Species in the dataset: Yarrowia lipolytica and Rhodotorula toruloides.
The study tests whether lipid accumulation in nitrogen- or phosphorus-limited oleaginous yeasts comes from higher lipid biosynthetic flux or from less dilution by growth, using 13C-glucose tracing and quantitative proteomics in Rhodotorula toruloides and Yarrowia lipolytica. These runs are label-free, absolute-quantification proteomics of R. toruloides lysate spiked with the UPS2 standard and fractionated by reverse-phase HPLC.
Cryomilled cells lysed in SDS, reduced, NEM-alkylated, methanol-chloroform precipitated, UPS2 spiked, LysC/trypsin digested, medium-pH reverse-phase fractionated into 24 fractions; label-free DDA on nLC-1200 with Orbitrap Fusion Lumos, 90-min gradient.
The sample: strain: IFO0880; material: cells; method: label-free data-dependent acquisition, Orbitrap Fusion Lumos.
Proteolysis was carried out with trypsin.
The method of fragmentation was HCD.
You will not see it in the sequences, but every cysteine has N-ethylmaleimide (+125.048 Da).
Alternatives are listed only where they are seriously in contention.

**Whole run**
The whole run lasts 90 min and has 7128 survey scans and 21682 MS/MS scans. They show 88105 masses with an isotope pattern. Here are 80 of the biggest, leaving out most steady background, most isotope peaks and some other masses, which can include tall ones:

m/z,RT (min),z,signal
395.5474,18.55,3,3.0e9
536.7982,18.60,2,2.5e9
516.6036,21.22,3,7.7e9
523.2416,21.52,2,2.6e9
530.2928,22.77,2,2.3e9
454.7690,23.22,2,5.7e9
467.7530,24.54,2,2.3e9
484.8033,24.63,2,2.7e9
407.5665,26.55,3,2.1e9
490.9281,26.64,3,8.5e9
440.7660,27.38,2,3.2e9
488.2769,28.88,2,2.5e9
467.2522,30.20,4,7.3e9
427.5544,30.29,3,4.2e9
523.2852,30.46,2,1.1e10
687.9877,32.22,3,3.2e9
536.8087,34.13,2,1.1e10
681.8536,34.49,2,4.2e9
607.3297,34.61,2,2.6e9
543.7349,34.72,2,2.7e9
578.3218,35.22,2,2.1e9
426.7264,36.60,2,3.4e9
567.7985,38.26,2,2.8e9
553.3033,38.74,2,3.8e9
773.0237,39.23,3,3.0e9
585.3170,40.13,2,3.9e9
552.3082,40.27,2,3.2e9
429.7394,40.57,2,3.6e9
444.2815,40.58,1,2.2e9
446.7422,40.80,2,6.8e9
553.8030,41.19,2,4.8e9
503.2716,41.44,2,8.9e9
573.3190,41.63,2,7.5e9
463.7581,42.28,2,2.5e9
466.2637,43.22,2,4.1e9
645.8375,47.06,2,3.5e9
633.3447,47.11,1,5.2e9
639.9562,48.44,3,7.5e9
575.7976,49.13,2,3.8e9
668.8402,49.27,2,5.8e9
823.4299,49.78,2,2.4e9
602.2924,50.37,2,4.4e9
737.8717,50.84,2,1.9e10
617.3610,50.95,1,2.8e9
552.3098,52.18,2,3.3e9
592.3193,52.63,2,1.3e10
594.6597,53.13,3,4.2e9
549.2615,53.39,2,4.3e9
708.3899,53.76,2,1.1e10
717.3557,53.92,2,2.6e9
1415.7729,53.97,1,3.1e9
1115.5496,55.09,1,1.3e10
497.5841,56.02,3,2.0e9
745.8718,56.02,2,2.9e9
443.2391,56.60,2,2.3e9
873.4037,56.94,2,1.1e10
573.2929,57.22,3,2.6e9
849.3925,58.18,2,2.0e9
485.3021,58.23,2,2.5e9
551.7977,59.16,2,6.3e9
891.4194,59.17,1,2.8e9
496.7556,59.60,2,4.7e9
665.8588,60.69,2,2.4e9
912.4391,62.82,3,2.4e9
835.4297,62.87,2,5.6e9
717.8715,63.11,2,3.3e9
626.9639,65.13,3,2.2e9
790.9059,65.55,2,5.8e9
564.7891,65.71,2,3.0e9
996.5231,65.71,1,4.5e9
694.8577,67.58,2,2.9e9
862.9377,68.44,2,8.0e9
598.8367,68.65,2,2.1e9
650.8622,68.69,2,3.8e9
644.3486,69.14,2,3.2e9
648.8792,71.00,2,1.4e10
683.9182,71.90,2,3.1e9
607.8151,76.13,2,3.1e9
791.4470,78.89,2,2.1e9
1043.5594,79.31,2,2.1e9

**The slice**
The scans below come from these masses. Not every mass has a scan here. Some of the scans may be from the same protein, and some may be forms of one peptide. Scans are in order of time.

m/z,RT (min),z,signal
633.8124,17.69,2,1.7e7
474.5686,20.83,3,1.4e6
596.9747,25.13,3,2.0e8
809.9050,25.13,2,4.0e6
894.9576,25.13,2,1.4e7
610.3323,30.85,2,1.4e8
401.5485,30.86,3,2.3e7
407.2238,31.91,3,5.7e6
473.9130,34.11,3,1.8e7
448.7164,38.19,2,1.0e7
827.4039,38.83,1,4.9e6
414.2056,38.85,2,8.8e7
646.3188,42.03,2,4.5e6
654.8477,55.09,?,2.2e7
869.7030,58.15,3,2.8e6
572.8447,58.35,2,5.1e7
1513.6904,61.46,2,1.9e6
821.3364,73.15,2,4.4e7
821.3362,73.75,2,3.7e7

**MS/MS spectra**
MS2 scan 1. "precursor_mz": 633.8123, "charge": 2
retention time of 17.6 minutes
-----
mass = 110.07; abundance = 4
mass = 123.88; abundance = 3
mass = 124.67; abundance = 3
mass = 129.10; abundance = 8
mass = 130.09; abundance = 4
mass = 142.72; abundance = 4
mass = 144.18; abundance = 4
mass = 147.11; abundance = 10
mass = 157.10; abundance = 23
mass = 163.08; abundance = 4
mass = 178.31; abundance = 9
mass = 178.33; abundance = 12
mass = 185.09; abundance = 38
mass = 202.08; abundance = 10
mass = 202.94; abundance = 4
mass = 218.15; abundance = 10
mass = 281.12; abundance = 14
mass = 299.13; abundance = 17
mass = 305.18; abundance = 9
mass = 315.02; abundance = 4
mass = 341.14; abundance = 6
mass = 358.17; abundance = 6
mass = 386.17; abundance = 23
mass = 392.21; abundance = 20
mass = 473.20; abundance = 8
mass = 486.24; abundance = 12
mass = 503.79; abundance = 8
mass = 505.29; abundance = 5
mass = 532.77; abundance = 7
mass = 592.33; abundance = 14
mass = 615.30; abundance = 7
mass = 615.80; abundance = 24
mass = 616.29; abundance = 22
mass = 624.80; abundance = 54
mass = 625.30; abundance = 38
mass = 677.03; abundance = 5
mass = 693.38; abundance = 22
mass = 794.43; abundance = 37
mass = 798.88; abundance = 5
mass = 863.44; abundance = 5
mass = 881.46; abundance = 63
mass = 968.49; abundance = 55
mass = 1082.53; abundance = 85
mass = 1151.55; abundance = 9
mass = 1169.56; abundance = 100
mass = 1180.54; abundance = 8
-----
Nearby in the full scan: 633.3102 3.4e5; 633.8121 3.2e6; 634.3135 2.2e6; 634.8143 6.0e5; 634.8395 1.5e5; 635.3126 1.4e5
Peaks accounted for: 1169.56 is y12; 1082.53 is y11; 881.46 is y9; 968.49 is y10; 624.80 is parent-H2O²⁺; 185.09 is b2; 625.30 is parent-NH3²⁺; 794.43 is y8; 386.17 is b4; 157.10 is a2; 693.38 is y7; 392.21 is y4; 299.13 is b3; 281.12 is b3-H2O; 592.33 is y6; 218.15 is y2; 202.08 is SN internal; 147.11 is y1; 305.18 is y3; 1151.55 is y12-H2O; 473.20 is b5; 129.10 is y1-H2O; 532.77 is y11-H2O²⁺; 358.17 is a4; 863.44 is y9-H2O; 130.09 is y1-NH3
Call: PSNSSTTSLSSAK - 99%
Source protein: BY PROTMAP: gi|472586439|gb|EMS23967.1| GDP/GTP exchange factor Sec2p [Rhodosporidium toruloides NP11] gi|647397472|emb|CDR40493.1| RHTO0S05e04192g1_1 [Rhodosporidium toruloides] (FGENESH: predicted gene_6.368, A0A0K3CGD4)

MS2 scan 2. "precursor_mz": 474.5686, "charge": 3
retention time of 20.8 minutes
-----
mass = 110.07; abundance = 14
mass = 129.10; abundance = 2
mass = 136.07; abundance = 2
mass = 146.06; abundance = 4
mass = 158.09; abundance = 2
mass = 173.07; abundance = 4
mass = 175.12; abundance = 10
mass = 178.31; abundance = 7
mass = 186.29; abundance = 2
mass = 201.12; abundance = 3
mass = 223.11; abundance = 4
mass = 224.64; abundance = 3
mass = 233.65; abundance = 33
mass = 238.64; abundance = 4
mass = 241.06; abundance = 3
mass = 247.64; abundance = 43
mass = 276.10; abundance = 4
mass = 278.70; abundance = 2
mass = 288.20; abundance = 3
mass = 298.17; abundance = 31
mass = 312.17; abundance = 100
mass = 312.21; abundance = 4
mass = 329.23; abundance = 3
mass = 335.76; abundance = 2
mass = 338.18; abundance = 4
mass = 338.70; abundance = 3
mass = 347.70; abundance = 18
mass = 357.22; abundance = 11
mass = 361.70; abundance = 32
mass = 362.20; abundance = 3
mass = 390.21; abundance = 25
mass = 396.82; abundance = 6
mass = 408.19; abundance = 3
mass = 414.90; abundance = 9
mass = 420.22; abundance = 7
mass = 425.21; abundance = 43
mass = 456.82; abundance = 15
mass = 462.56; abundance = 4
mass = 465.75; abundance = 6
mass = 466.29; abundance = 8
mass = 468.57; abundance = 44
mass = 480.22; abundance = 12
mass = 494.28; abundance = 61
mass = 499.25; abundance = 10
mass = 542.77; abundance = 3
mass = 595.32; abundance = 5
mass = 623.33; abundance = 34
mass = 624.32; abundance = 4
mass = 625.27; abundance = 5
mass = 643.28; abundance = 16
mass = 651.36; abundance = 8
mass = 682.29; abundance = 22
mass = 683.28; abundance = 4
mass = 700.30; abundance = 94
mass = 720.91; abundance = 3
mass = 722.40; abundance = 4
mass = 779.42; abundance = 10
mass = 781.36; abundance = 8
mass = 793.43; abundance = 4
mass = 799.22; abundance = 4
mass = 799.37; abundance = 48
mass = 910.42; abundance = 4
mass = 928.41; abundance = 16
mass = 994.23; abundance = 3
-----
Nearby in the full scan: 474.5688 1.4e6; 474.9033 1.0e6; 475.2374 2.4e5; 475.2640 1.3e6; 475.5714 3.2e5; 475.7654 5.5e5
Peaks accounted for: 312.17 is b5²⁺; 700.30 is y5; 494.28 is b4; 799.37 is y6; 468.57 is parent-H2O³⁺; 247.64 is b4²⁺; 425.21 is y3; 623.33 is b5; 361.70 is b6²⁺; 390.21 is b7²⁺; 682.29 is y5-H2O; 643.28 is y4; 928.41 is y7; 110.07 is Imm-H; 357.22 is b3; 175.12 is y1; 499.25 is b8²⁺; 779.42 is b7; 466.29 is a4; 781.36 is y6-H2O; 625.27 is y4-H2O; 338.18 is y2; 238.64 is b4-H2O²⁺; 683.28 is y5-NH3; 276.10 is GW(diox) internal; 408.19 is y3-NH3; 201.12 is LS internal; 542.77 is b9²⁺; 329.23 is a3; 158.09 is y1-NH3; 136.07 is Imm-Y
Call: RLSHEVGW(diox)SYR - 90%
Source protein: 60S ribosomal protein l16 (Rt10032_c16g5625, A0A511KMK3)

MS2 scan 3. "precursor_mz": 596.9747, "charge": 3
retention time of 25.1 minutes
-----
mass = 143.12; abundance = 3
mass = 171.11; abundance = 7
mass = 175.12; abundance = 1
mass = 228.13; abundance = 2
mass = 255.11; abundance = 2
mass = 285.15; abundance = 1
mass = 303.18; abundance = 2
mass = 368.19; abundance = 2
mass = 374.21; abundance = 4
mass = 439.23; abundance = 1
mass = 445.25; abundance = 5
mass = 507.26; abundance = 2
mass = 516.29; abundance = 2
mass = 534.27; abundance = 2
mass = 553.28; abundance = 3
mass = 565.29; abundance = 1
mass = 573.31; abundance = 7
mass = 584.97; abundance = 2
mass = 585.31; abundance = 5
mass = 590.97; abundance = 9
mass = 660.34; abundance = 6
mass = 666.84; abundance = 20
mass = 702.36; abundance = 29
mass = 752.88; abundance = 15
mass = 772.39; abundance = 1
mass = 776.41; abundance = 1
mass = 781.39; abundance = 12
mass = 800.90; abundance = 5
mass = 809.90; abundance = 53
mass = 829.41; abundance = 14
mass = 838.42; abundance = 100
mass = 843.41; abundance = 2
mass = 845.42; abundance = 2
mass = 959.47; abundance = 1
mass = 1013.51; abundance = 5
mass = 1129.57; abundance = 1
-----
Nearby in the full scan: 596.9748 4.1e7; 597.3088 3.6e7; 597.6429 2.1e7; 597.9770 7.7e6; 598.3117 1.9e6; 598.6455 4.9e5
Peaks accounted for: 838.42 is y20²⁺; 809.90 is y19²⁺; 702.36 is y16²⁺; 666.84 is y15²⁺; 752.88 is y17²⁺; 829.41 is y20-H2O²⁺; 781.39 is y18²⁺; 590.97 is parent-H2O³⁺; 171.11 is b2; 573.31 is y7; 660.34 is y8; 585.31 is y14²⁺; 445.25 is y5; 800.90 is y19-H2O²⁺; 1013.51 is y13; 374.21 is y4; 143.12 is a2; 516.29 is y6; 845.42 is y11; 228.13 is b3; 368.19 is b5-H2O; 303.18 is y3; 507.26 is y13²⁺; 565.29 is b13²⁺; 439.23 is b6-H2O; 1129.57 is b13; 175.12 is y1; 285.15 is b4; 776.41 is b8; 772.39 is b19²⁺
Call: LGGGTAYRPAGGASGAAAGAR - 99%
Source protein: Derlin (AAT19DRAFT_15083, A0A2T0A9M9)

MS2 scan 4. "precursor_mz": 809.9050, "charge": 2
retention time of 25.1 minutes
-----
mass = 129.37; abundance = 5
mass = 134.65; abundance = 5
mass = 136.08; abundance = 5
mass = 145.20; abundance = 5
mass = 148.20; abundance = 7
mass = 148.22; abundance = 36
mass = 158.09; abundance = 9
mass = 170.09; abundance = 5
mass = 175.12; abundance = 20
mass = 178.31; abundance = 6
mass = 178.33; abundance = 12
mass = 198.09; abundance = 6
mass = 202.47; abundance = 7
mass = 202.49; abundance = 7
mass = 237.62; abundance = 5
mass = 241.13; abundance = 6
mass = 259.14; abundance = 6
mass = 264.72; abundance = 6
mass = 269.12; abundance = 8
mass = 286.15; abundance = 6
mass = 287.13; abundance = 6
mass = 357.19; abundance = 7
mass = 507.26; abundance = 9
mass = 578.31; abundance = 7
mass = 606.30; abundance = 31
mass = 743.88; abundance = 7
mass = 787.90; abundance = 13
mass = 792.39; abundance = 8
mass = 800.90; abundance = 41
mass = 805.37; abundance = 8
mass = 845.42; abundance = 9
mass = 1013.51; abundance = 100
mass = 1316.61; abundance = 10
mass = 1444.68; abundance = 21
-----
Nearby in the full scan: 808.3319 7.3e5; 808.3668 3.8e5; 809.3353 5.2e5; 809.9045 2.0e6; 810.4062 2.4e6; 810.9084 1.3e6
Against scan 3, the neutral mass is about 170.11 Da lighter. The two peak together, so the shorter may have broken off the longer in the ion source. The peaks in common include scan 3's y1, y11, y13 and y13²⁺. Moved by the same mass: that scan's b8 to 606.30 (b6 here).
Peaks accounted for: 1013.51 is y13; 800.90 is parent-H2O²⁺; 606.30 is b6; 1444.68 is b18; 175.12 is y1; 1316.61 is b16; 507.26 is y13²⁺; 845.42 is y11; 158.09 is y1-NH3; 269.12 is b4-H2O; 578.31 is a6; 743.88 is y17-H2O²⁺; 357.19 is y4-NH3; 287.13 is b4; 286.15 is y3-NH3; 259.14 is a4; 198.09 is b3-H2O; 136.08 is Imm-Y
Call: GGTAYRPAGGASGAAAGAR - 90%
Source protein: Derlin (AAT19DRAFT_15083, A0A2T0A9M9)

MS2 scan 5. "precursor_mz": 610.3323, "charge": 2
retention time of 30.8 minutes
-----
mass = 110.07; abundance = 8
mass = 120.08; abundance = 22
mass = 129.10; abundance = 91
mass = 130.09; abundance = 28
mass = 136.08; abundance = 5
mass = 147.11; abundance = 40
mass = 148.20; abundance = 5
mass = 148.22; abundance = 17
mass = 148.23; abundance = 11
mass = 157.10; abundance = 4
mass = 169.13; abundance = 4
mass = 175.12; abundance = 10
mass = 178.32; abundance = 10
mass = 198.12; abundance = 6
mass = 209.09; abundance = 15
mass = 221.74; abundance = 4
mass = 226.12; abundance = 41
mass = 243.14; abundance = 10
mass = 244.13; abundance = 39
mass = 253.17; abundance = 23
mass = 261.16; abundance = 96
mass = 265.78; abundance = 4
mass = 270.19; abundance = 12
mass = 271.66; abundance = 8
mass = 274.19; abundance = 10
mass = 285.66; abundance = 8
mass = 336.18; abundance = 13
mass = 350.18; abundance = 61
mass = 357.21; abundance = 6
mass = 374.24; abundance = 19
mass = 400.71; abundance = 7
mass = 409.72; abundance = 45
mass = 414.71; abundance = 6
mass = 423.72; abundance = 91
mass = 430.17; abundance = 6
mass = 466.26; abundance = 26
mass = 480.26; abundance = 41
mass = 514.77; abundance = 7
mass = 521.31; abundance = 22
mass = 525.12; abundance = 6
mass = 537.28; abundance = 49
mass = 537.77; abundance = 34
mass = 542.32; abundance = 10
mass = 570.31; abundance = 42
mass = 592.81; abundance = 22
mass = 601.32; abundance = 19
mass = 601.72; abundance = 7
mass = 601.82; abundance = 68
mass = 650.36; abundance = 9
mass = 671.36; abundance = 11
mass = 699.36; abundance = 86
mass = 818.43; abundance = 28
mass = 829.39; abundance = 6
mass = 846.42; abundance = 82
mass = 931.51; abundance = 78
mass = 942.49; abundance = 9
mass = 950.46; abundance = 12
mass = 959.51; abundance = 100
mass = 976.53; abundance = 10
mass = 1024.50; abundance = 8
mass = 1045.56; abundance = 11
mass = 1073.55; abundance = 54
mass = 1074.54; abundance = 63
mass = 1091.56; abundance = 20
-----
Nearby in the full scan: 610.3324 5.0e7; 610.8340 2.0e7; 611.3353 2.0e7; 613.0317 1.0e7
Peaks accounted for: 959.51 is b7; 261.16 is y2; 129.10 is y1-H2O; 423.72 is b6²⁺; 699.36 is b5; 846.42 is b6; 931.51 is a7; 601.82 is parent-NH3²⁺; 350.18 is b5²⁺; 1073.55 is b8; 537.28 is b8²⁺; 570.31 is b4; 480.26 is b7²⁺; 147.11 is y1; 244.13 is y2-NH3; 130.09 is y1-NH3; 818.43 is a6; 253.17 is b2-NH3; 521.31 is y4; 120.08 is Imm-F; 374.24 is y3; 601.32 is parent-H2O²⁺; 270.19 is b2; 950.46 is y7; 671.36 is a5; 1045.56 is a8; 243.14 is y2-H2O; 542.32 is a4; 942.49 is b7-NH3; 650.36 is y5; 285.66 is b4²⁺; 110.07 is Imm-H; 430.17 is YHE internal; 414.71 is b6-H2O²⁺; 357.21 is y3-NH3; 829.39 is b6-NH3; 136.08 is Imm-Y
Call: LRYHEFLNK - 99%
Source protein: 60S ribosomal protein l16 (Rt10032_c16g5625, A0A511KMK3)

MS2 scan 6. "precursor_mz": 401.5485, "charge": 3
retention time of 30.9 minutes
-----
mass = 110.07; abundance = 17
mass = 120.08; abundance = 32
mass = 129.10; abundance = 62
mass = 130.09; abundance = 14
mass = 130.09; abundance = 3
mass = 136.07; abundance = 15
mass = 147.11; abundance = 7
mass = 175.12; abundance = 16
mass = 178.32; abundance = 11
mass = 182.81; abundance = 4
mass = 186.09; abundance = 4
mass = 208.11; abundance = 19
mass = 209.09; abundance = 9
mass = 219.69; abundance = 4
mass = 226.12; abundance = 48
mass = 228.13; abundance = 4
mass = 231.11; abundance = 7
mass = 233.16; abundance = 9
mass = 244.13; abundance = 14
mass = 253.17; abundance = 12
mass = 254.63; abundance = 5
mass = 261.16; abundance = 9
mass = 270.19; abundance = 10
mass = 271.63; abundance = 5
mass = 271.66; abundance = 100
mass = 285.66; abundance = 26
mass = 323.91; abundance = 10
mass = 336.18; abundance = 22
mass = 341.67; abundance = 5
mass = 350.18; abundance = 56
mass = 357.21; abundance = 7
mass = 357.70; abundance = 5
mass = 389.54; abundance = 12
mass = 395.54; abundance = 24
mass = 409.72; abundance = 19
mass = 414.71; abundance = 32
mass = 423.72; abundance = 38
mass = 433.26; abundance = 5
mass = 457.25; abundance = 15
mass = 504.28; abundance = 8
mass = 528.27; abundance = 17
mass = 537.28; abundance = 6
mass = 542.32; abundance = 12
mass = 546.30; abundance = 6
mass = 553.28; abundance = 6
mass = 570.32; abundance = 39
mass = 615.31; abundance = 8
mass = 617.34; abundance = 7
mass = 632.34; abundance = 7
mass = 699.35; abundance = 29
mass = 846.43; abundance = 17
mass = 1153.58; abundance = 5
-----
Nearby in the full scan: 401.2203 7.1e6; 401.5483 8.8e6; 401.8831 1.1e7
Relative to scan 5, the neutral mass is about 17.03 Da lighter. The peaks in common include that scan's b2, b4, b4²⁺, b5, b5²⁺, b6, b6²⁺ and y1. Shifted by that mass: scan 5's y2 to 244.13, y3 to 357.21, y4 to 504.28.
Peaks accounted for: 129.10 is y1-H2O; 350.18 is b5²⁺; 226.12 is y2-H2O; 570.32 is b4; 423.72 is b6²⁺; 414.71 is b6-H2O²⁺; 120.08 is Imm-F; 699.35 is b5; 285.66 is b4²⁺; 395.54 is parent-H2O³⁺; 110.07 is Imm-H; 846.43 is b6; 136.07 is Imm-Y; 130.09 is y1-NH3; 244.13 is y2; 253.17 is b2-NH3; 542.32 is a4; 270.19 is b2; 615.31 is y5-H2O; 504.28 is y4; 357.21 is y3; 147.11 is y1; 553.28 is b4-NH3; 433.26 is b3; 341.67 is b5-NH3²⁺
Call: LRYHEFLN(-nh3)K - 70%; alternatively something unlisted - 30%
Source protein: 60S ribosomal protein l16 (Rt10032_c16g5625, A0A511KMK3), if the peptide is right

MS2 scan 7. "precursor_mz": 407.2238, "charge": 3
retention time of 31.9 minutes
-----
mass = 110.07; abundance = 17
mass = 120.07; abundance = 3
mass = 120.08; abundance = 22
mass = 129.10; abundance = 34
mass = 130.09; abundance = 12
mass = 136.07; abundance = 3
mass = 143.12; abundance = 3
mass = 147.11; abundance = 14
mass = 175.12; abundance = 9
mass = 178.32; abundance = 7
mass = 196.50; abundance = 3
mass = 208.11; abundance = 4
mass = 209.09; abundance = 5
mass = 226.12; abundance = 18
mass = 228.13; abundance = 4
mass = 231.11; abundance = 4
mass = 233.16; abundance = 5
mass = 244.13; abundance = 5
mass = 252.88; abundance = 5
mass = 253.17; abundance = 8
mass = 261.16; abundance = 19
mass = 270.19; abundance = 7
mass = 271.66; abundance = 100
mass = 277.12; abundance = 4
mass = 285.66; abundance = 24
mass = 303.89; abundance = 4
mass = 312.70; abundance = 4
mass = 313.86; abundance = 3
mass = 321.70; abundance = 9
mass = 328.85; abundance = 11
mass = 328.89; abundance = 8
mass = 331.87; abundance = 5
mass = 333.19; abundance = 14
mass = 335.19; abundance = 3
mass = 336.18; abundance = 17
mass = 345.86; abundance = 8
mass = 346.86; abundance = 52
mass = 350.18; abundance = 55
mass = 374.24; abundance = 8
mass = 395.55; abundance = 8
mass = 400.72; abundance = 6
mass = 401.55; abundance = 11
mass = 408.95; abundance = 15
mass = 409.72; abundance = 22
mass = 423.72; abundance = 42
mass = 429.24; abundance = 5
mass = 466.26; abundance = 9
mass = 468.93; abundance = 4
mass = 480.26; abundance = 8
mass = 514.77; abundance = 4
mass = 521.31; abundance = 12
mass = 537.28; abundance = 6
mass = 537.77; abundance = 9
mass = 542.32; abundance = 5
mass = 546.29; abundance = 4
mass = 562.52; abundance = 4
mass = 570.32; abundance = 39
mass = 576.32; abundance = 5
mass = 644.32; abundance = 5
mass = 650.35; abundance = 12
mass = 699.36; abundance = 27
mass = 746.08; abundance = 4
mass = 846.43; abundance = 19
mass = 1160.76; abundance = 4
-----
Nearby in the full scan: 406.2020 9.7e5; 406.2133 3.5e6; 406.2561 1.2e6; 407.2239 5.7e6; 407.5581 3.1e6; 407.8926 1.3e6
Same neutral mass as scan 5, at another charge. The peaks in common include that scan's b6²⁺, b7²⁺, b8²⁺, y1, y2, y3, y4 and y5.
Peaks accounted for: 350.18 is b5²⁺; 423.72 is b6²⁺; 570.32 is b4; 129.10 is y1-H2O; 699.36 is b5; 285.66 is b4²⁺; 120.08 is Imm-F; 846.43 is b6; 261.16 is y2; 110.07 is Imm-H; 147.11 is y1; 130.09 is y1-NH3; 650.35 is y5; 521.31 is y4; 401.55 is parent-NH3³⁺; 253.17 is b2-NH3; 374.24 is y3; 480.26 is b7²⁺; 270.19 is b2; 537.28 is b8²⁺; 244.13 is y2-NH3; 542.32 is a4; 228.13 is LN internal; 136.07 is Imm-Y
Call: LRYHEFLNK - 99%
Source protein: 60S ribosomal protein l16 (Rt10032_c16g5625, A0A511KMK3)

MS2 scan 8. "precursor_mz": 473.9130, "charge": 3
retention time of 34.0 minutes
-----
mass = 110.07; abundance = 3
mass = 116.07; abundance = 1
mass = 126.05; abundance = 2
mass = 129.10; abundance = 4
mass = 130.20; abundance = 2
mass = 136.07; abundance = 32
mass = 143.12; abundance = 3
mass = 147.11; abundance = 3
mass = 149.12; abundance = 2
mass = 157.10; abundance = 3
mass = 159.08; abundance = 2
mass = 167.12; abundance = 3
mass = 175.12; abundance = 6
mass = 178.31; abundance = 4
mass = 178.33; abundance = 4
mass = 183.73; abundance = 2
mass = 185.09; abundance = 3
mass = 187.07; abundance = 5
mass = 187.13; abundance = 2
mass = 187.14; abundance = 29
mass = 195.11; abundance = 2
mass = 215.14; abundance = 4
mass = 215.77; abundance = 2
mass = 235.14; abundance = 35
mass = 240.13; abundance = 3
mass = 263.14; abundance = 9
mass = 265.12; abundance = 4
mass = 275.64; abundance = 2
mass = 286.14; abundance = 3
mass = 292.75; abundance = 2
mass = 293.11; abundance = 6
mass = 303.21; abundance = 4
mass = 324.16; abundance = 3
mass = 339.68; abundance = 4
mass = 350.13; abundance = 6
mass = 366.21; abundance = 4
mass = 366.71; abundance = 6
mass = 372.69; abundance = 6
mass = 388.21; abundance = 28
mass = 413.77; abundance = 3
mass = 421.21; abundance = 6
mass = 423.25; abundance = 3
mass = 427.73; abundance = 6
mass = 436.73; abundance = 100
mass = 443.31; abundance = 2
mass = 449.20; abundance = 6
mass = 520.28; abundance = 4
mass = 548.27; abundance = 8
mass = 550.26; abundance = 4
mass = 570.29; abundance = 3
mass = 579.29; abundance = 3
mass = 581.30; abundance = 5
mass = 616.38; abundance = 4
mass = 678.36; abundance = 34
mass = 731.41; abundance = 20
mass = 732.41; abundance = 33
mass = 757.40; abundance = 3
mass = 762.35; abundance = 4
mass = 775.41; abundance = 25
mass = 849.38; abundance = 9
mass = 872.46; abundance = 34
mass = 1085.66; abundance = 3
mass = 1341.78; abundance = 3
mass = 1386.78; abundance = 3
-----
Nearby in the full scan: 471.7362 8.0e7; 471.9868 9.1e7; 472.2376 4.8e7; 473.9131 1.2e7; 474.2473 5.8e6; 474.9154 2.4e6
Peaks accounted for: 436.73 is y7²⁺; 235.14 is a2; 872.46 is y7; 678.36 is y5; 136.07 is Imm-Y; 388.21 is y6²⁺; 775.41 is y6; 263.14 is b2; 548.27 is b5; 350.13 is YEG internal; 449.20 is b4; 427.73 is y7-H2O²⁺; 421.21 is a4; 293.11 is YE internal; 581.30 is y4; 187.07 is EG internal; 339.68 is y5²⁺; 265.12 is YE-CO internal; 303.21 is y2; 129.10 is y1-H2O; 157.10 is GV internal; 570.29 is y10-H2O²⁺; 286.14 is EGV internal; 147.11 is y1; 167.12 is PP-CO internal; 757.40 is y6-H2O; 579.29 is y10²⁺; 195.11 is PP internal; 159.08 is EG-CO internal
Call: VYEGVPPPYDRK - 99%
Source protein: 60S ribosomal protein l16 (Rt10032_c16g5625, A0A511KMK3)

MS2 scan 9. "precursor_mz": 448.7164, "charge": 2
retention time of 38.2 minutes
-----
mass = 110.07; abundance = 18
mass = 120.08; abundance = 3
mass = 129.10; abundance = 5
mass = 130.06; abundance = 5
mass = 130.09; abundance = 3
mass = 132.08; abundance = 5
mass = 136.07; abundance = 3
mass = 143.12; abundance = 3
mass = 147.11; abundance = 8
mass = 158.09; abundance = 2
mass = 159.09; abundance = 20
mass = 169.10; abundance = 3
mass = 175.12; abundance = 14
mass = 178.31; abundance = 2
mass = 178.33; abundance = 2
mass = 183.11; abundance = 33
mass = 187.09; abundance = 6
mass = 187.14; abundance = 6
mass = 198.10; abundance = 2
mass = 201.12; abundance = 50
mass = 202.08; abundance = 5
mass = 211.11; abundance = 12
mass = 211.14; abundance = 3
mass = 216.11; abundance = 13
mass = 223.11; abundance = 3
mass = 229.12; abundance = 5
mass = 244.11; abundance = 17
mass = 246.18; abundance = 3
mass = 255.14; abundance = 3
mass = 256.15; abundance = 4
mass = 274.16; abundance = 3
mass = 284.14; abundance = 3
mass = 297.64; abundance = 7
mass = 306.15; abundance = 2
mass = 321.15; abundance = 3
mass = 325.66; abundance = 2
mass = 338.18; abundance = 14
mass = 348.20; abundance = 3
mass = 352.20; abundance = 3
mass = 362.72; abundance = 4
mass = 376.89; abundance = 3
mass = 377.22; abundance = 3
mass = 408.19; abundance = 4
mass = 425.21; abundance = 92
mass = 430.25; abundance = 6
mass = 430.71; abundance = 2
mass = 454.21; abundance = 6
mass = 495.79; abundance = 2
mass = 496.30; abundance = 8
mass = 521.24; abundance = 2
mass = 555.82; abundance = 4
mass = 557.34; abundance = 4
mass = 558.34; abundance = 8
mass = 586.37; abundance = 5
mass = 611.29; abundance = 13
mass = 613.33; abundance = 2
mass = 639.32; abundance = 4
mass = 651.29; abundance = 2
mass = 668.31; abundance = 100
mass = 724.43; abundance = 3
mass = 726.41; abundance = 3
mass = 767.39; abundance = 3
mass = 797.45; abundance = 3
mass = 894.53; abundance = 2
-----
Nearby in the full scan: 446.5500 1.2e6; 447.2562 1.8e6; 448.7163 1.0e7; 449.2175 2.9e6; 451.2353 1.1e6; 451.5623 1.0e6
Compared with scan 2, the neutral mass is about 525.27 Da lighter. Shared peaks include scan 2's y1, y2 and y3.
Peaks accounted for: 668.31 is y5; 425.21 is y3; 201.12 is a2; 159.09 is Imm-W; 244.11 is GW internal; 338.18 is y2; 175.12 is y1; 216.11 is GW-CO internal; 611.29 is y4; 211.11 is b2-H2O; 297.64 is y4-NH3²⁺; 454.21 is b4-H2O; 229.12 is b2; 136.07 is Imm-Y; 767.39 is y6; 321.15 is y2-NH3; 306.15 is y4²⁺; 325.66 is y5-H2O²⁺; 158.09 is y1-NH3; 651.29 is y5-NH3
Call: EVGWSYR - 99%
Source protein: 60S ribosomal protein l16 (Rt10032_c16g5625, A0A511KMK3)

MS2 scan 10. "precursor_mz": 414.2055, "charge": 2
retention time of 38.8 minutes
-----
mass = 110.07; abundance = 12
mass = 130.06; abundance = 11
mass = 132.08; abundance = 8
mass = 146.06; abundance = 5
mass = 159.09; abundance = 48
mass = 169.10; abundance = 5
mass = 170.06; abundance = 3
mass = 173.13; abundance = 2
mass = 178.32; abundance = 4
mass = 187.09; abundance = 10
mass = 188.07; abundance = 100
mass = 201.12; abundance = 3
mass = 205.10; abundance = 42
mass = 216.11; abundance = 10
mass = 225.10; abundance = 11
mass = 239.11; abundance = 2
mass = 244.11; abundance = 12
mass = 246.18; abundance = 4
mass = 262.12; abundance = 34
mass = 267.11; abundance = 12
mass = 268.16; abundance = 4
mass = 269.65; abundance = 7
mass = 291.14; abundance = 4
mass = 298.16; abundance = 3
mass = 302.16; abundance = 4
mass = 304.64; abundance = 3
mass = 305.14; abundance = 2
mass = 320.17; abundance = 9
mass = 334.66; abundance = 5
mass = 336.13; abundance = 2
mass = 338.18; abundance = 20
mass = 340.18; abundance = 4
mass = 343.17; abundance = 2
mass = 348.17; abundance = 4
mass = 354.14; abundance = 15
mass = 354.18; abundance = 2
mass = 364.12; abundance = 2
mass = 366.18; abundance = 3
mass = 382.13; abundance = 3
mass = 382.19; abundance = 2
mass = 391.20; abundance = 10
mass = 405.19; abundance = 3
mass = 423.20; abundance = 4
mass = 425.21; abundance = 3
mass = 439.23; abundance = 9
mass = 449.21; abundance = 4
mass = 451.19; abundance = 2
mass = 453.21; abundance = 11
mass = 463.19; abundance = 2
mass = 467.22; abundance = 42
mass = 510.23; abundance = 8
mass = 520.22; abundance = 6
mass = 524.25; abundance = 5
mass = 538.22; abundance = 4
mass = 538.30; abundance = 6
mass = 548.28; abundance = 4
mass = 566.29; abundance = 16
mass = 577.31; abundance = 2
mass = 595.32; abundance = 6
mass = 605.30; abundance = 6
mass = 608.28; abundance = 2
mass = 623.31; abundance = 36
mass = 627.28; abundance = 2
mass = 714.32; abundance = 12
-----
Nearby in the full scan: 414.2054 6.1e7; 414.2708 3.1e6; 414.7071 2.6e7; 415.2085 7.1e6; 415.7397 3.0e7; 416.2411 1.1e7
Peaks accounted for: 159.09 is Imm-W; 467.22 is b4; 205.10 is y1; 623.31 is b6; 262.12 is y2; 338.18 is b3; 566.29 is b5; 354.14 is SHE internal; 244.11 is y2-H2O; 267.11 is HE internal; 714.32 is y6; 110.07 is Imm-H; 225.10 is SH internal; 453.21 is SHEV internal; 187.09 is y1-H2O; 439.23 is a4; 320.17 is b3-H2O; 595.32 is a6; 605.30 is b6-H2O; 538.30 is a5; 548.28 is b5-H2O; 348.17 is HEV-H2O internal; 423.20 is HEVG internal; 449.21 is b4-H2O; 366.18 is HEV internal; 201.12 is b2; 173.13 is a2; 627.28 is y5; 336.13 is SHE-H2O internal; 305.14 is y5-H2O²⁺; 239.11 is HE-CO internal
Call: LSHEVGW - 99%
Source protein: 60S ribosomal protein l16 (Rt10032_c16g5625, A0A511KMK3)

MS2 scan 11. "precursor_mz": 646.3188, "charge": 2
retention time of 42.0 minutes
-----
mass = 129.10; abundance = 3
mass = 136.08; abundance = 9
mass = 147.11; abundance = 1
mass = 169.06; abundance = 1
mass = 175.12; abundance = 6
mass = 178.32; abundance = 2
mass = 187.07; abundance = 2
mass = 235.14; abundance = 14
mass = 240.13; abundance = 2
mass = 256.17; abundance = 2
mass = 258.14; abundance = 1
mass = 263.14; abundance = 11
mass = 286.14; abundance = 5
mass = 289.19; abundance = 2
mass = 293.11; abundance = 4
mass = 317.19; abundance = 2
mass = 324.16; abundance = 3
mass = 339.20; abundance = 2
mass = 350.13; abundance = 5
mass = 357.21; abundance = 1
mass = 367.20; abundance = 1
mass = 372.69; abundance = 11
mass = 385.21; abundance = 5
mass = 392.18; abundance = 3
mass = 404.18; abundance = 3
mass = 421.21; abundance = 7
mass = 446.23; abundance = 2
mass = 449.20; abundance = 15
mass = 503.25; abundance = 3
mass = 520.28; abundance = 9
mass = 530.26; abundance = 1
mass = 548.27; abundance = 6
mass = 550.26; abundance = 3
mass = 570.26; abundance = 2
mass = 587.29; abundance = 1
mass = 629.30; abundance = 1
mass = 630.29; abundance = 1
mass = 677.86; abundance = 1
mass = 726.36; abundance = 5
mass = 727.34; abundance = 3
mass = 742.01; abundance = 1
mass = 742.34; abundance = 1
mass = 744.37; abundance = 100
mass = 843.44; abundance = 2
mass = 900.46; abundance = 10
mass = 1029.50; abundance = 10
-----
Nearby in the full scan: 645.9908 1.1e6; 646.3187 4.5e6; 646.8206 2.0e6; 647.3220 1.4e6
Compared with scan 8, this peptide measures about 128.09 Da lighter. Shared peaks include scan 8's b2, b4 and b5. Shifted by that mass, divided by the ion's charge: scan 8's y2 to 175.12 (y1 here), y5 to 550.26 (y4 here), y6²⁺ to 324.16 (y5²⁺ here), y7 to 744.37 (y6 here), y7²⁺ to 372.69 (y6²⁺ here).
Peaks accounted for: 744.37 is y6; 449.20 is b4; 235.14 is a2; 372.69 is y6²⁺; 263.14 is b2; 900.46 is y8; 1029.50 is y9; 520.28 is a5; 136.08 is Imm-Y; 421.21 is a4; 548.27 is b5; 175.12 is y1; 350.13 is YEG internal; 286.14 is EGV internal; 726.36 is y6-H2O; 293.11 is YE internal; 550.26 is y4; 727.34 is y6-NH3; 392.18 is b3; 324.16 is y5²⁺; 570.26 is PPPYD internal; 187.07 is EG internal; 843.44 is y7; 630.29 is y5-NH3; 629.30 is y5-H2O; 530.26 is b5-H2O; 169.06 is EG-H2O internal
Call: VYEGVPPPYDR - 99%
Source protein: 60S ribosomal protein l16 (Rt10032_c16g5625, A0A511KMK3)

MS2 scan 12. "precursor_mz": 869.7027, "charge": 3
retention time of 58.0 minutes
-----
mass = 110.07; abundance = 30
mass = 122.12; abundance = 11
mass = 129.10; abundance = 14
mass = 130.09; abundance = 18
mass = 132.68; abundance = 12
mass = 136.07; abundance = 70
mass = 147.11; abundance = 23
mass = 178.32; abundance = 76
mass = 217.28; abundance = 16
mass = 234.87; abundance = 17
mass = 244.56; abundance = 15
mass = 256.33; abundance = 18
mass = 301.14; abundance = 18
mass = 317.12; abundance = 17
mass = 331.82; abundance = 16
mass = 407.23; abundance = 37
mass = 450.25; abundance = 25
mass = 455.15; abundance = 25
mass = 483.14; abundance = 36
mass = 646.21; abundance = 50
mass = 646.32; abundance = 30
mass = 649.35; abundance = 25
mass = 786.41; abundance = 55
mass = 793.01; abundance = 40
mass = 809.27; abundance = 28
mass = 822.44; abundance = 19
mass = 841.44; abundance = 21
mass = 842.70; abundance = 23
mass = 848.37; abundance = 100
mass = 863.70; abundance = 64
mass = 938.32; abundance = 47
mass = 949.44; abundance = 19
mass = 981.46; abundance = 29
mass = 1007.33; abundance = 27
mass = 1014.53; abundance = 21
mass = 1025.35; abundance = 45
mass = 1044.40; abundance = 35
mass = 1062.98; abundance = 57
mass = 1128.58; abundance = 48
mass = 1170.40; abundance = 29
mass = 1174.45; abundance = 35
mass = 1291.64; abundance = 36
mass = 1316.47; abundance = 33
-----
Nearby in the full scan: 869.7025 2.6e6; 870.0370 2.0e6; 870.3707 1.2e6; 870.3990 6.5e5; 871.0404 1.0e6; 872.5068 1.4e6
Peaks accounted for: 848.37 is parent-CH4SO³⁺; 136.07 is Imm-Y; 863.70 is parent-H2O³⁺; 1062.98 is y16²⁺; 786.41 is y6; 646.21 is b5; 1128.58 is y9; 938.32 is b7; 1025.35 is b8; 793.01 is y18³⁺; 407.23 is y3; 483.14 is b4; 1291.64 is y10; 1174.45 is b18²⁺; 1044.40 is b16²⁺; 1316.47 is b10; 110.07 is Imm-H; 646.32 is y10²⁺; 981.46 is y15²⁺; 1170.40 is b9-H2O; 809.27 is b6; 1007.33 is b8-H2O; 649.35 is y5; 455.15 is a4; 450.25 is y7²⁺; 147.11 is y1; 1014.53 is y8; 949.44 is y15-CH4SO²⁺; 130.09 is y1-NH3; 129.10 is y1-H2O
Call: DDDHYYESYQYNDIHEIM(ox)LK - 99%
Source protein: type I protein arginine methyltransferase (FGENESH: predicted gene_11.285, A0A0K3CLV8)

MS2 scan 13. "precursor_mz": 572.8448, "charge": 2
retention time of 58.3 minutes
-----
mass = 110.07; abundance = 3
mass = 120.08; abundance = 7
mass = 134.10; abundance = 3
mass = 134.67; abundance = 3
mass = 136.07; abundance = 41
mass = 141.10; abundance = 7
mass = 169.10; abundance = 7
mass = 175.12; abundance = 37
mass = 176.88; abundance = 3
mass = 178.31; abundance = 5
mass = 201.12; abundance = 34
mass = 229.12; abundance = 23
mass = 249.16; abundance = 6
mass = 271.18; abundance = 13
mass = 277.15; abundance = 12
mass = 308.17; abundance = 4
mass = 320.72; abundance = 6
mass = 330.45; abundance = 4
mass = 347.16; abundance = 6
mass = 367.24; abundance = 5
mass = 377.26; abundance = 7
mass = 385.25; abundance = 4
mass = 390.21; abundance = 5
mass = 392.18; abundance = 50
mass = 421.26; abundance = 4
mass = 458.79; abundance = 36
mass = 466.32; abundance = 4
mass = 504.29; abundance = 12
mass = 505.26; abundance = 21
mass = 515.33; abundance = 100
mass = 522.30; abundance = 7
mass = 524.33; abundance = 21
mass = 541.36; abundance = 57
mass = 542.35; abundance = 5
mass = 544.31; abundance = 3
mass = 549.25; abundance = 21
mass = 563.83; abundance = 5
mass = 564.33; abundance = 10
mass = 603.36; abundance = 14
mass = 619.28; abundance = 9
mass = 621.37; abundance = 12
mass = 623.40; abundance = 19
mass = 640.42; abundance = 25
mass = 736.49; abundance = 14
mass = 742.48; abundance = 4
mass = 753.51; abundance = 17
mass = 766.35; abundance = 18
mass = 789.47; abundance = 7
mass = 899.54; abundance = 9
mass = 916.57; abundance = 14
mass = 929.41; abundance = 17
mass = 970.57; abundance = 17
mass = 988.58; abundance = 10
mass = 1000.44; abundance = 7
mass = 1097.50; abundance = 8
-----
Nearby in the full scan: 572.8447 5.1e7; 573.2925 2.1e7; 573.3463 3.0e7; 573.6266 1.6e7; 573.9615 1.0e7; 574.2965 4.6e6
Peaks accounted for: 515.33 is y8²⁺; 541.36 is y4; 392.18 is b3; 136.07 is Imm-Y; 175.12 is y1; 458.79 is y7²⁺; 201.12 is a2; 640.42 is y5; 229.12 is b2; 505.26 is b4; 524.33 is y4-NH3; 623.40 is y5-NH3; 753.51 is y6; 970.57 is b8; 916.57 is y7; 736.49 is y6-NH3; 271.18 is y4²⁺; 277.15 is IY internal; 564.33 is parent-NH3²⁺; 899.54 is y7-NH3; 377.26 is y6²⁺; 320.72 is y5²⁺; 249.16 is IY-CO internal; 563.83 is parent-H2O²⁺; 367.24 is PLR internal
Call: DIYIVPLRR - 99%
Source protein: Transcription factor BYE1 (AAT19DRAFT_10298, A0A2T0A0A4)
Probable co-eluting peptide: HAVITVPAYFNDSQR, charge 3, m/z 573.29; its peaks: 308.17 is b3; 390.21 is y3; 522.30 is b5; 619.28 is y5; 621.37 is b6; 766.35 is y6; 929.41 is y7; 1000.44 is y8; 1097.50 is y9

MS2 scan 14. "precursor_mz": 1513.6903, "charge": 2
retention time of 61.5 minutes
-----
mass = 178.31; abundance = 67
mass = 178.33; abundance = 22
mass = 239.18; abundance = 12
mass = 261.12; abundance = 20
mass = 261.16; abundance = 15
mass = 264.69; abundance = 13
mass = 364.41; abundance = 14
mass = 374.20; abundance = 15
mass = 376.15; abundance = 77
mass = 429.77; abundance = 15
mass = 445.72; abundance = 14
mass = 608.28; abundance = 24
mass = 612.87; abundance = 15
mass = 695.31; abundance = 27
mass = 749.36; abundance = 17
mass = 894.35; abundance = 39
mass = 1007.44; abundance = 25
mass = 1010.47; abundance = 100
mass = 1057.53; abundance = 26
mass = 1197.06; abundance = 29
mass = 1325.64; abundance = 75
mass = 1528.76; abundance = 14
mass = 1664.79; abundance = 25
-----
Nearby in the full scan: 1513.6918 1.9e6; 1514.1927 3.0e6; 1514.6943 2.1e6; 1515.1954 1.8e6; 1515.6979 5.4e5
Peaks accounted for: no assignments
Call: no peptide assigned

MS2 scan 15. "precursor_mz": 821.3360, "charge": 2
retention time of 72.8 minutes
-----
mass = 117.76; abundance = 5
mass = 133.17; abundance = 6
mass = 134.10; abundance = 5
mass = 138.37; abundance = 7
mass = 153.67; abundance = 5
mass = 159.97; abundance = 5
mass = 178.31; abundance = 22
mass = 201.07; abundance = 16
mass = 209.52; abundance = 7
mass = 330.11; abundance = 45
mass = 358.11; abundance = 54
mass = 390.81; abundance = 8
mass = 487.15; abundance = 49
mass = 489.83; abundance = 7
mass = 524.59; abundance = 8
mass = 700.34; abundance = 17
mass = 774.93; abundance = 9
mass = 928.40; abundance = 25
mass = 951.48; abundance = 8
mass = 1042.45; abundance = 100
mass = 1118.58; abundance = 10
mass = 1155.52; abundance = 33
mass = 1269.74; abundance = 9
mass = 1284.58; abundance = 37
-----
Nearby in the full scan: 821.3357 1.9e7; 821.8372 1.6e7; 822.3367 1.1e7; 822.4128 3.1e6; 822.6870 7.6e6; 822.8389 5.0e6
Peaks accounted for: 1042.45 is y8; 358.11 is b2; 487.15 is b3; 330.11 is a2; 1284.58 is y10; 1155.52 is y9; 928.40 is y7; 700.34 is y6; 201.07 is a1
Call: CEEINCSGSFFR - 90%
Source protein: 60S ribosomal protein l16 (Rt10032_c16g5625, A0A511KMK3)

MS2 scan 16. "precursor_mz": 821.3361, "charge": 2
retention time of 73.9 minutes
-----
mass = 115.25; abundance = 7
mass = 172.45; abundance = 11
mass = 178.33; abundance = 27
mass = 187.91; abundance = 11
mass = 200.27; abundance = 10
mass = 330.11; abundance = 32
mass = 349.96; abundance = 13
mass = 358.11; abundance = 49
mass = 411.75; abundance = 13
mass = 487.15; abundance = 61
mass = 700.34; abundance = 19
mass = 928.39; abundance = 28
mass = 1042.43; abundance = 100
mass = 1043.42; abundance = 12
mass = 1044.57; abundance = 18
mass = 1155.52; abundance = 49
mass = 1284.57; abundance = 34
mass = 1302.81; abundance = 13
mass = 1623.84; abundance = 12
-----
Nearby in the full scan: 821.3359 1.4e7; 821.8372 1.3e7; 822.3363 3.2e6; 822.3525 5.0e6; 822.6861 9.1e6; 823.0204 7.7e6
Same precursor as scan 15. The peaks in common include scan 15's b2, b3, y6, y7, y8, y9 and y10.
Peaks accounted for: 1042.43 is y8; 487.15 is b3; 1155.52 is y9; 358.11 is b2; 1284.57 is y10; 330.11 is a2; 928.39 is y7; 700.34 is y6
Call: CEEINCSGSFFR - 90%
Source protein: 60S ribosomal protein l16 (Rt10032_c16g5625, A0A511KMK3)

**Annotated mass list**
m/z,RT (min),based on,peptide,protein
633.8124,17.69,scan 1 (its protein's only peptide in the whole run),PSNSSTTSLSSAK,BY PROTMAP: gi|472586439|gb|EMS23967.1| GDP/GTP exchange factor Sec2p [Rhodosporidium toruloides NP11] gi|647397472|emb|CDR40493.1| RHTO0S05e04192g1_1 [Rhodosporidium toruloides] (A0A0K3CGD4) (rests on one peptide)
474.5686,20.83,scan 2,RLSHEVGW(diox)SYR,60S ribosomal protein l16 (A0A511KMK3)
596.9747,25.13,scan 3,LGGGTAYRPAGGASGAAAGAR,Derlin (A0A2T0A9M9)
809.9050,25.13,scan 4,GGTAYRPAGGASGAAAGAR,Derlin (A0A2T0A9M9)
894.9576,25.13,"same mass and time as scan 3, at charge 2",LGGGTAYRPAGGASGAAAGAR,Derlin (A0A2T0A9M9)
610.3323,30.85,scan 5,LRYHEFLNK,60S ribosomal protein l16 (A0A511KMK3)
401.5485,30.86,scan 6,LRYHEFLN(-nh3)K (uncertain),"60S ribosomal protein l16 (A0A511KMK3), if the peptide is right"
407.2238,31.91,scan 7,LRYHEFLNK,60S ribosomal protein l16 (A0A511KMK3)
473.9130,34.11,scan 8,VYEGVPPPYDRK,60S ribosomal protein l16 (A0A511KMK3)
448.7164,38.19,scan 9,EVGWSYR,60S ribosomal protein l16 (A0A511KMK3)
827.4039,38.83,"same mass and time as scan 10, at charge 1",LSHEVGW,60S ribosomal protein l16 (A0A511KMK3)
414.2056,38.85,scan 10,LSHEVGW,60S ribosomal protein l16 (A0A511KMK3)
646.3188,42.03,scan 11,VYEGVPPPYDR,60S ribosomal protein l16 (A0A511KMK3)
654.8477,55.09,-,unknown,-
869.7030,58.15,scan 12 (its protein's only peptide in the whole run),DDDHYYESYQYNDIHEIM(ox)LK,type I protein arginine methyltransferase (A0A0K3CLV8) (rests on one peptide)
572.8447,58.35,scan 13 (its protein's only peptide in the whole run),DIYIVPLRR,Transcription factor BYE1 (A0A2T0A0A4) (rests on one peptide)
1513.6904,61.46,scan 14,unknown,-
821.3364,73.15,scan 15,CEEINCSGSFFR,60S ribosomal protein l16 (A0A511KMK3)
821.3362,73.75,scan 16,CEEINCSGSFFR,60S ribosomal protein l16 (A0A511KMK3)

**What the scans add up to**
- Scans 2, 5, 7, 8, 9, 10, 11, 15 and 16: 7 peptides of 60S ribosomal protein l16 (Rt10032_c16g5625, A0A511KMK3). These scans cover residues 46-57, 71-79, 124-135 and 160-170 of its 220 residues. Scan 6 may belong here too.
- Scans 3 and 4: 2 peptides of Derlin (AAT19DRAFT_15083, A0A2T0A9M9). These scans cover residues 236-256 of its 289 residues.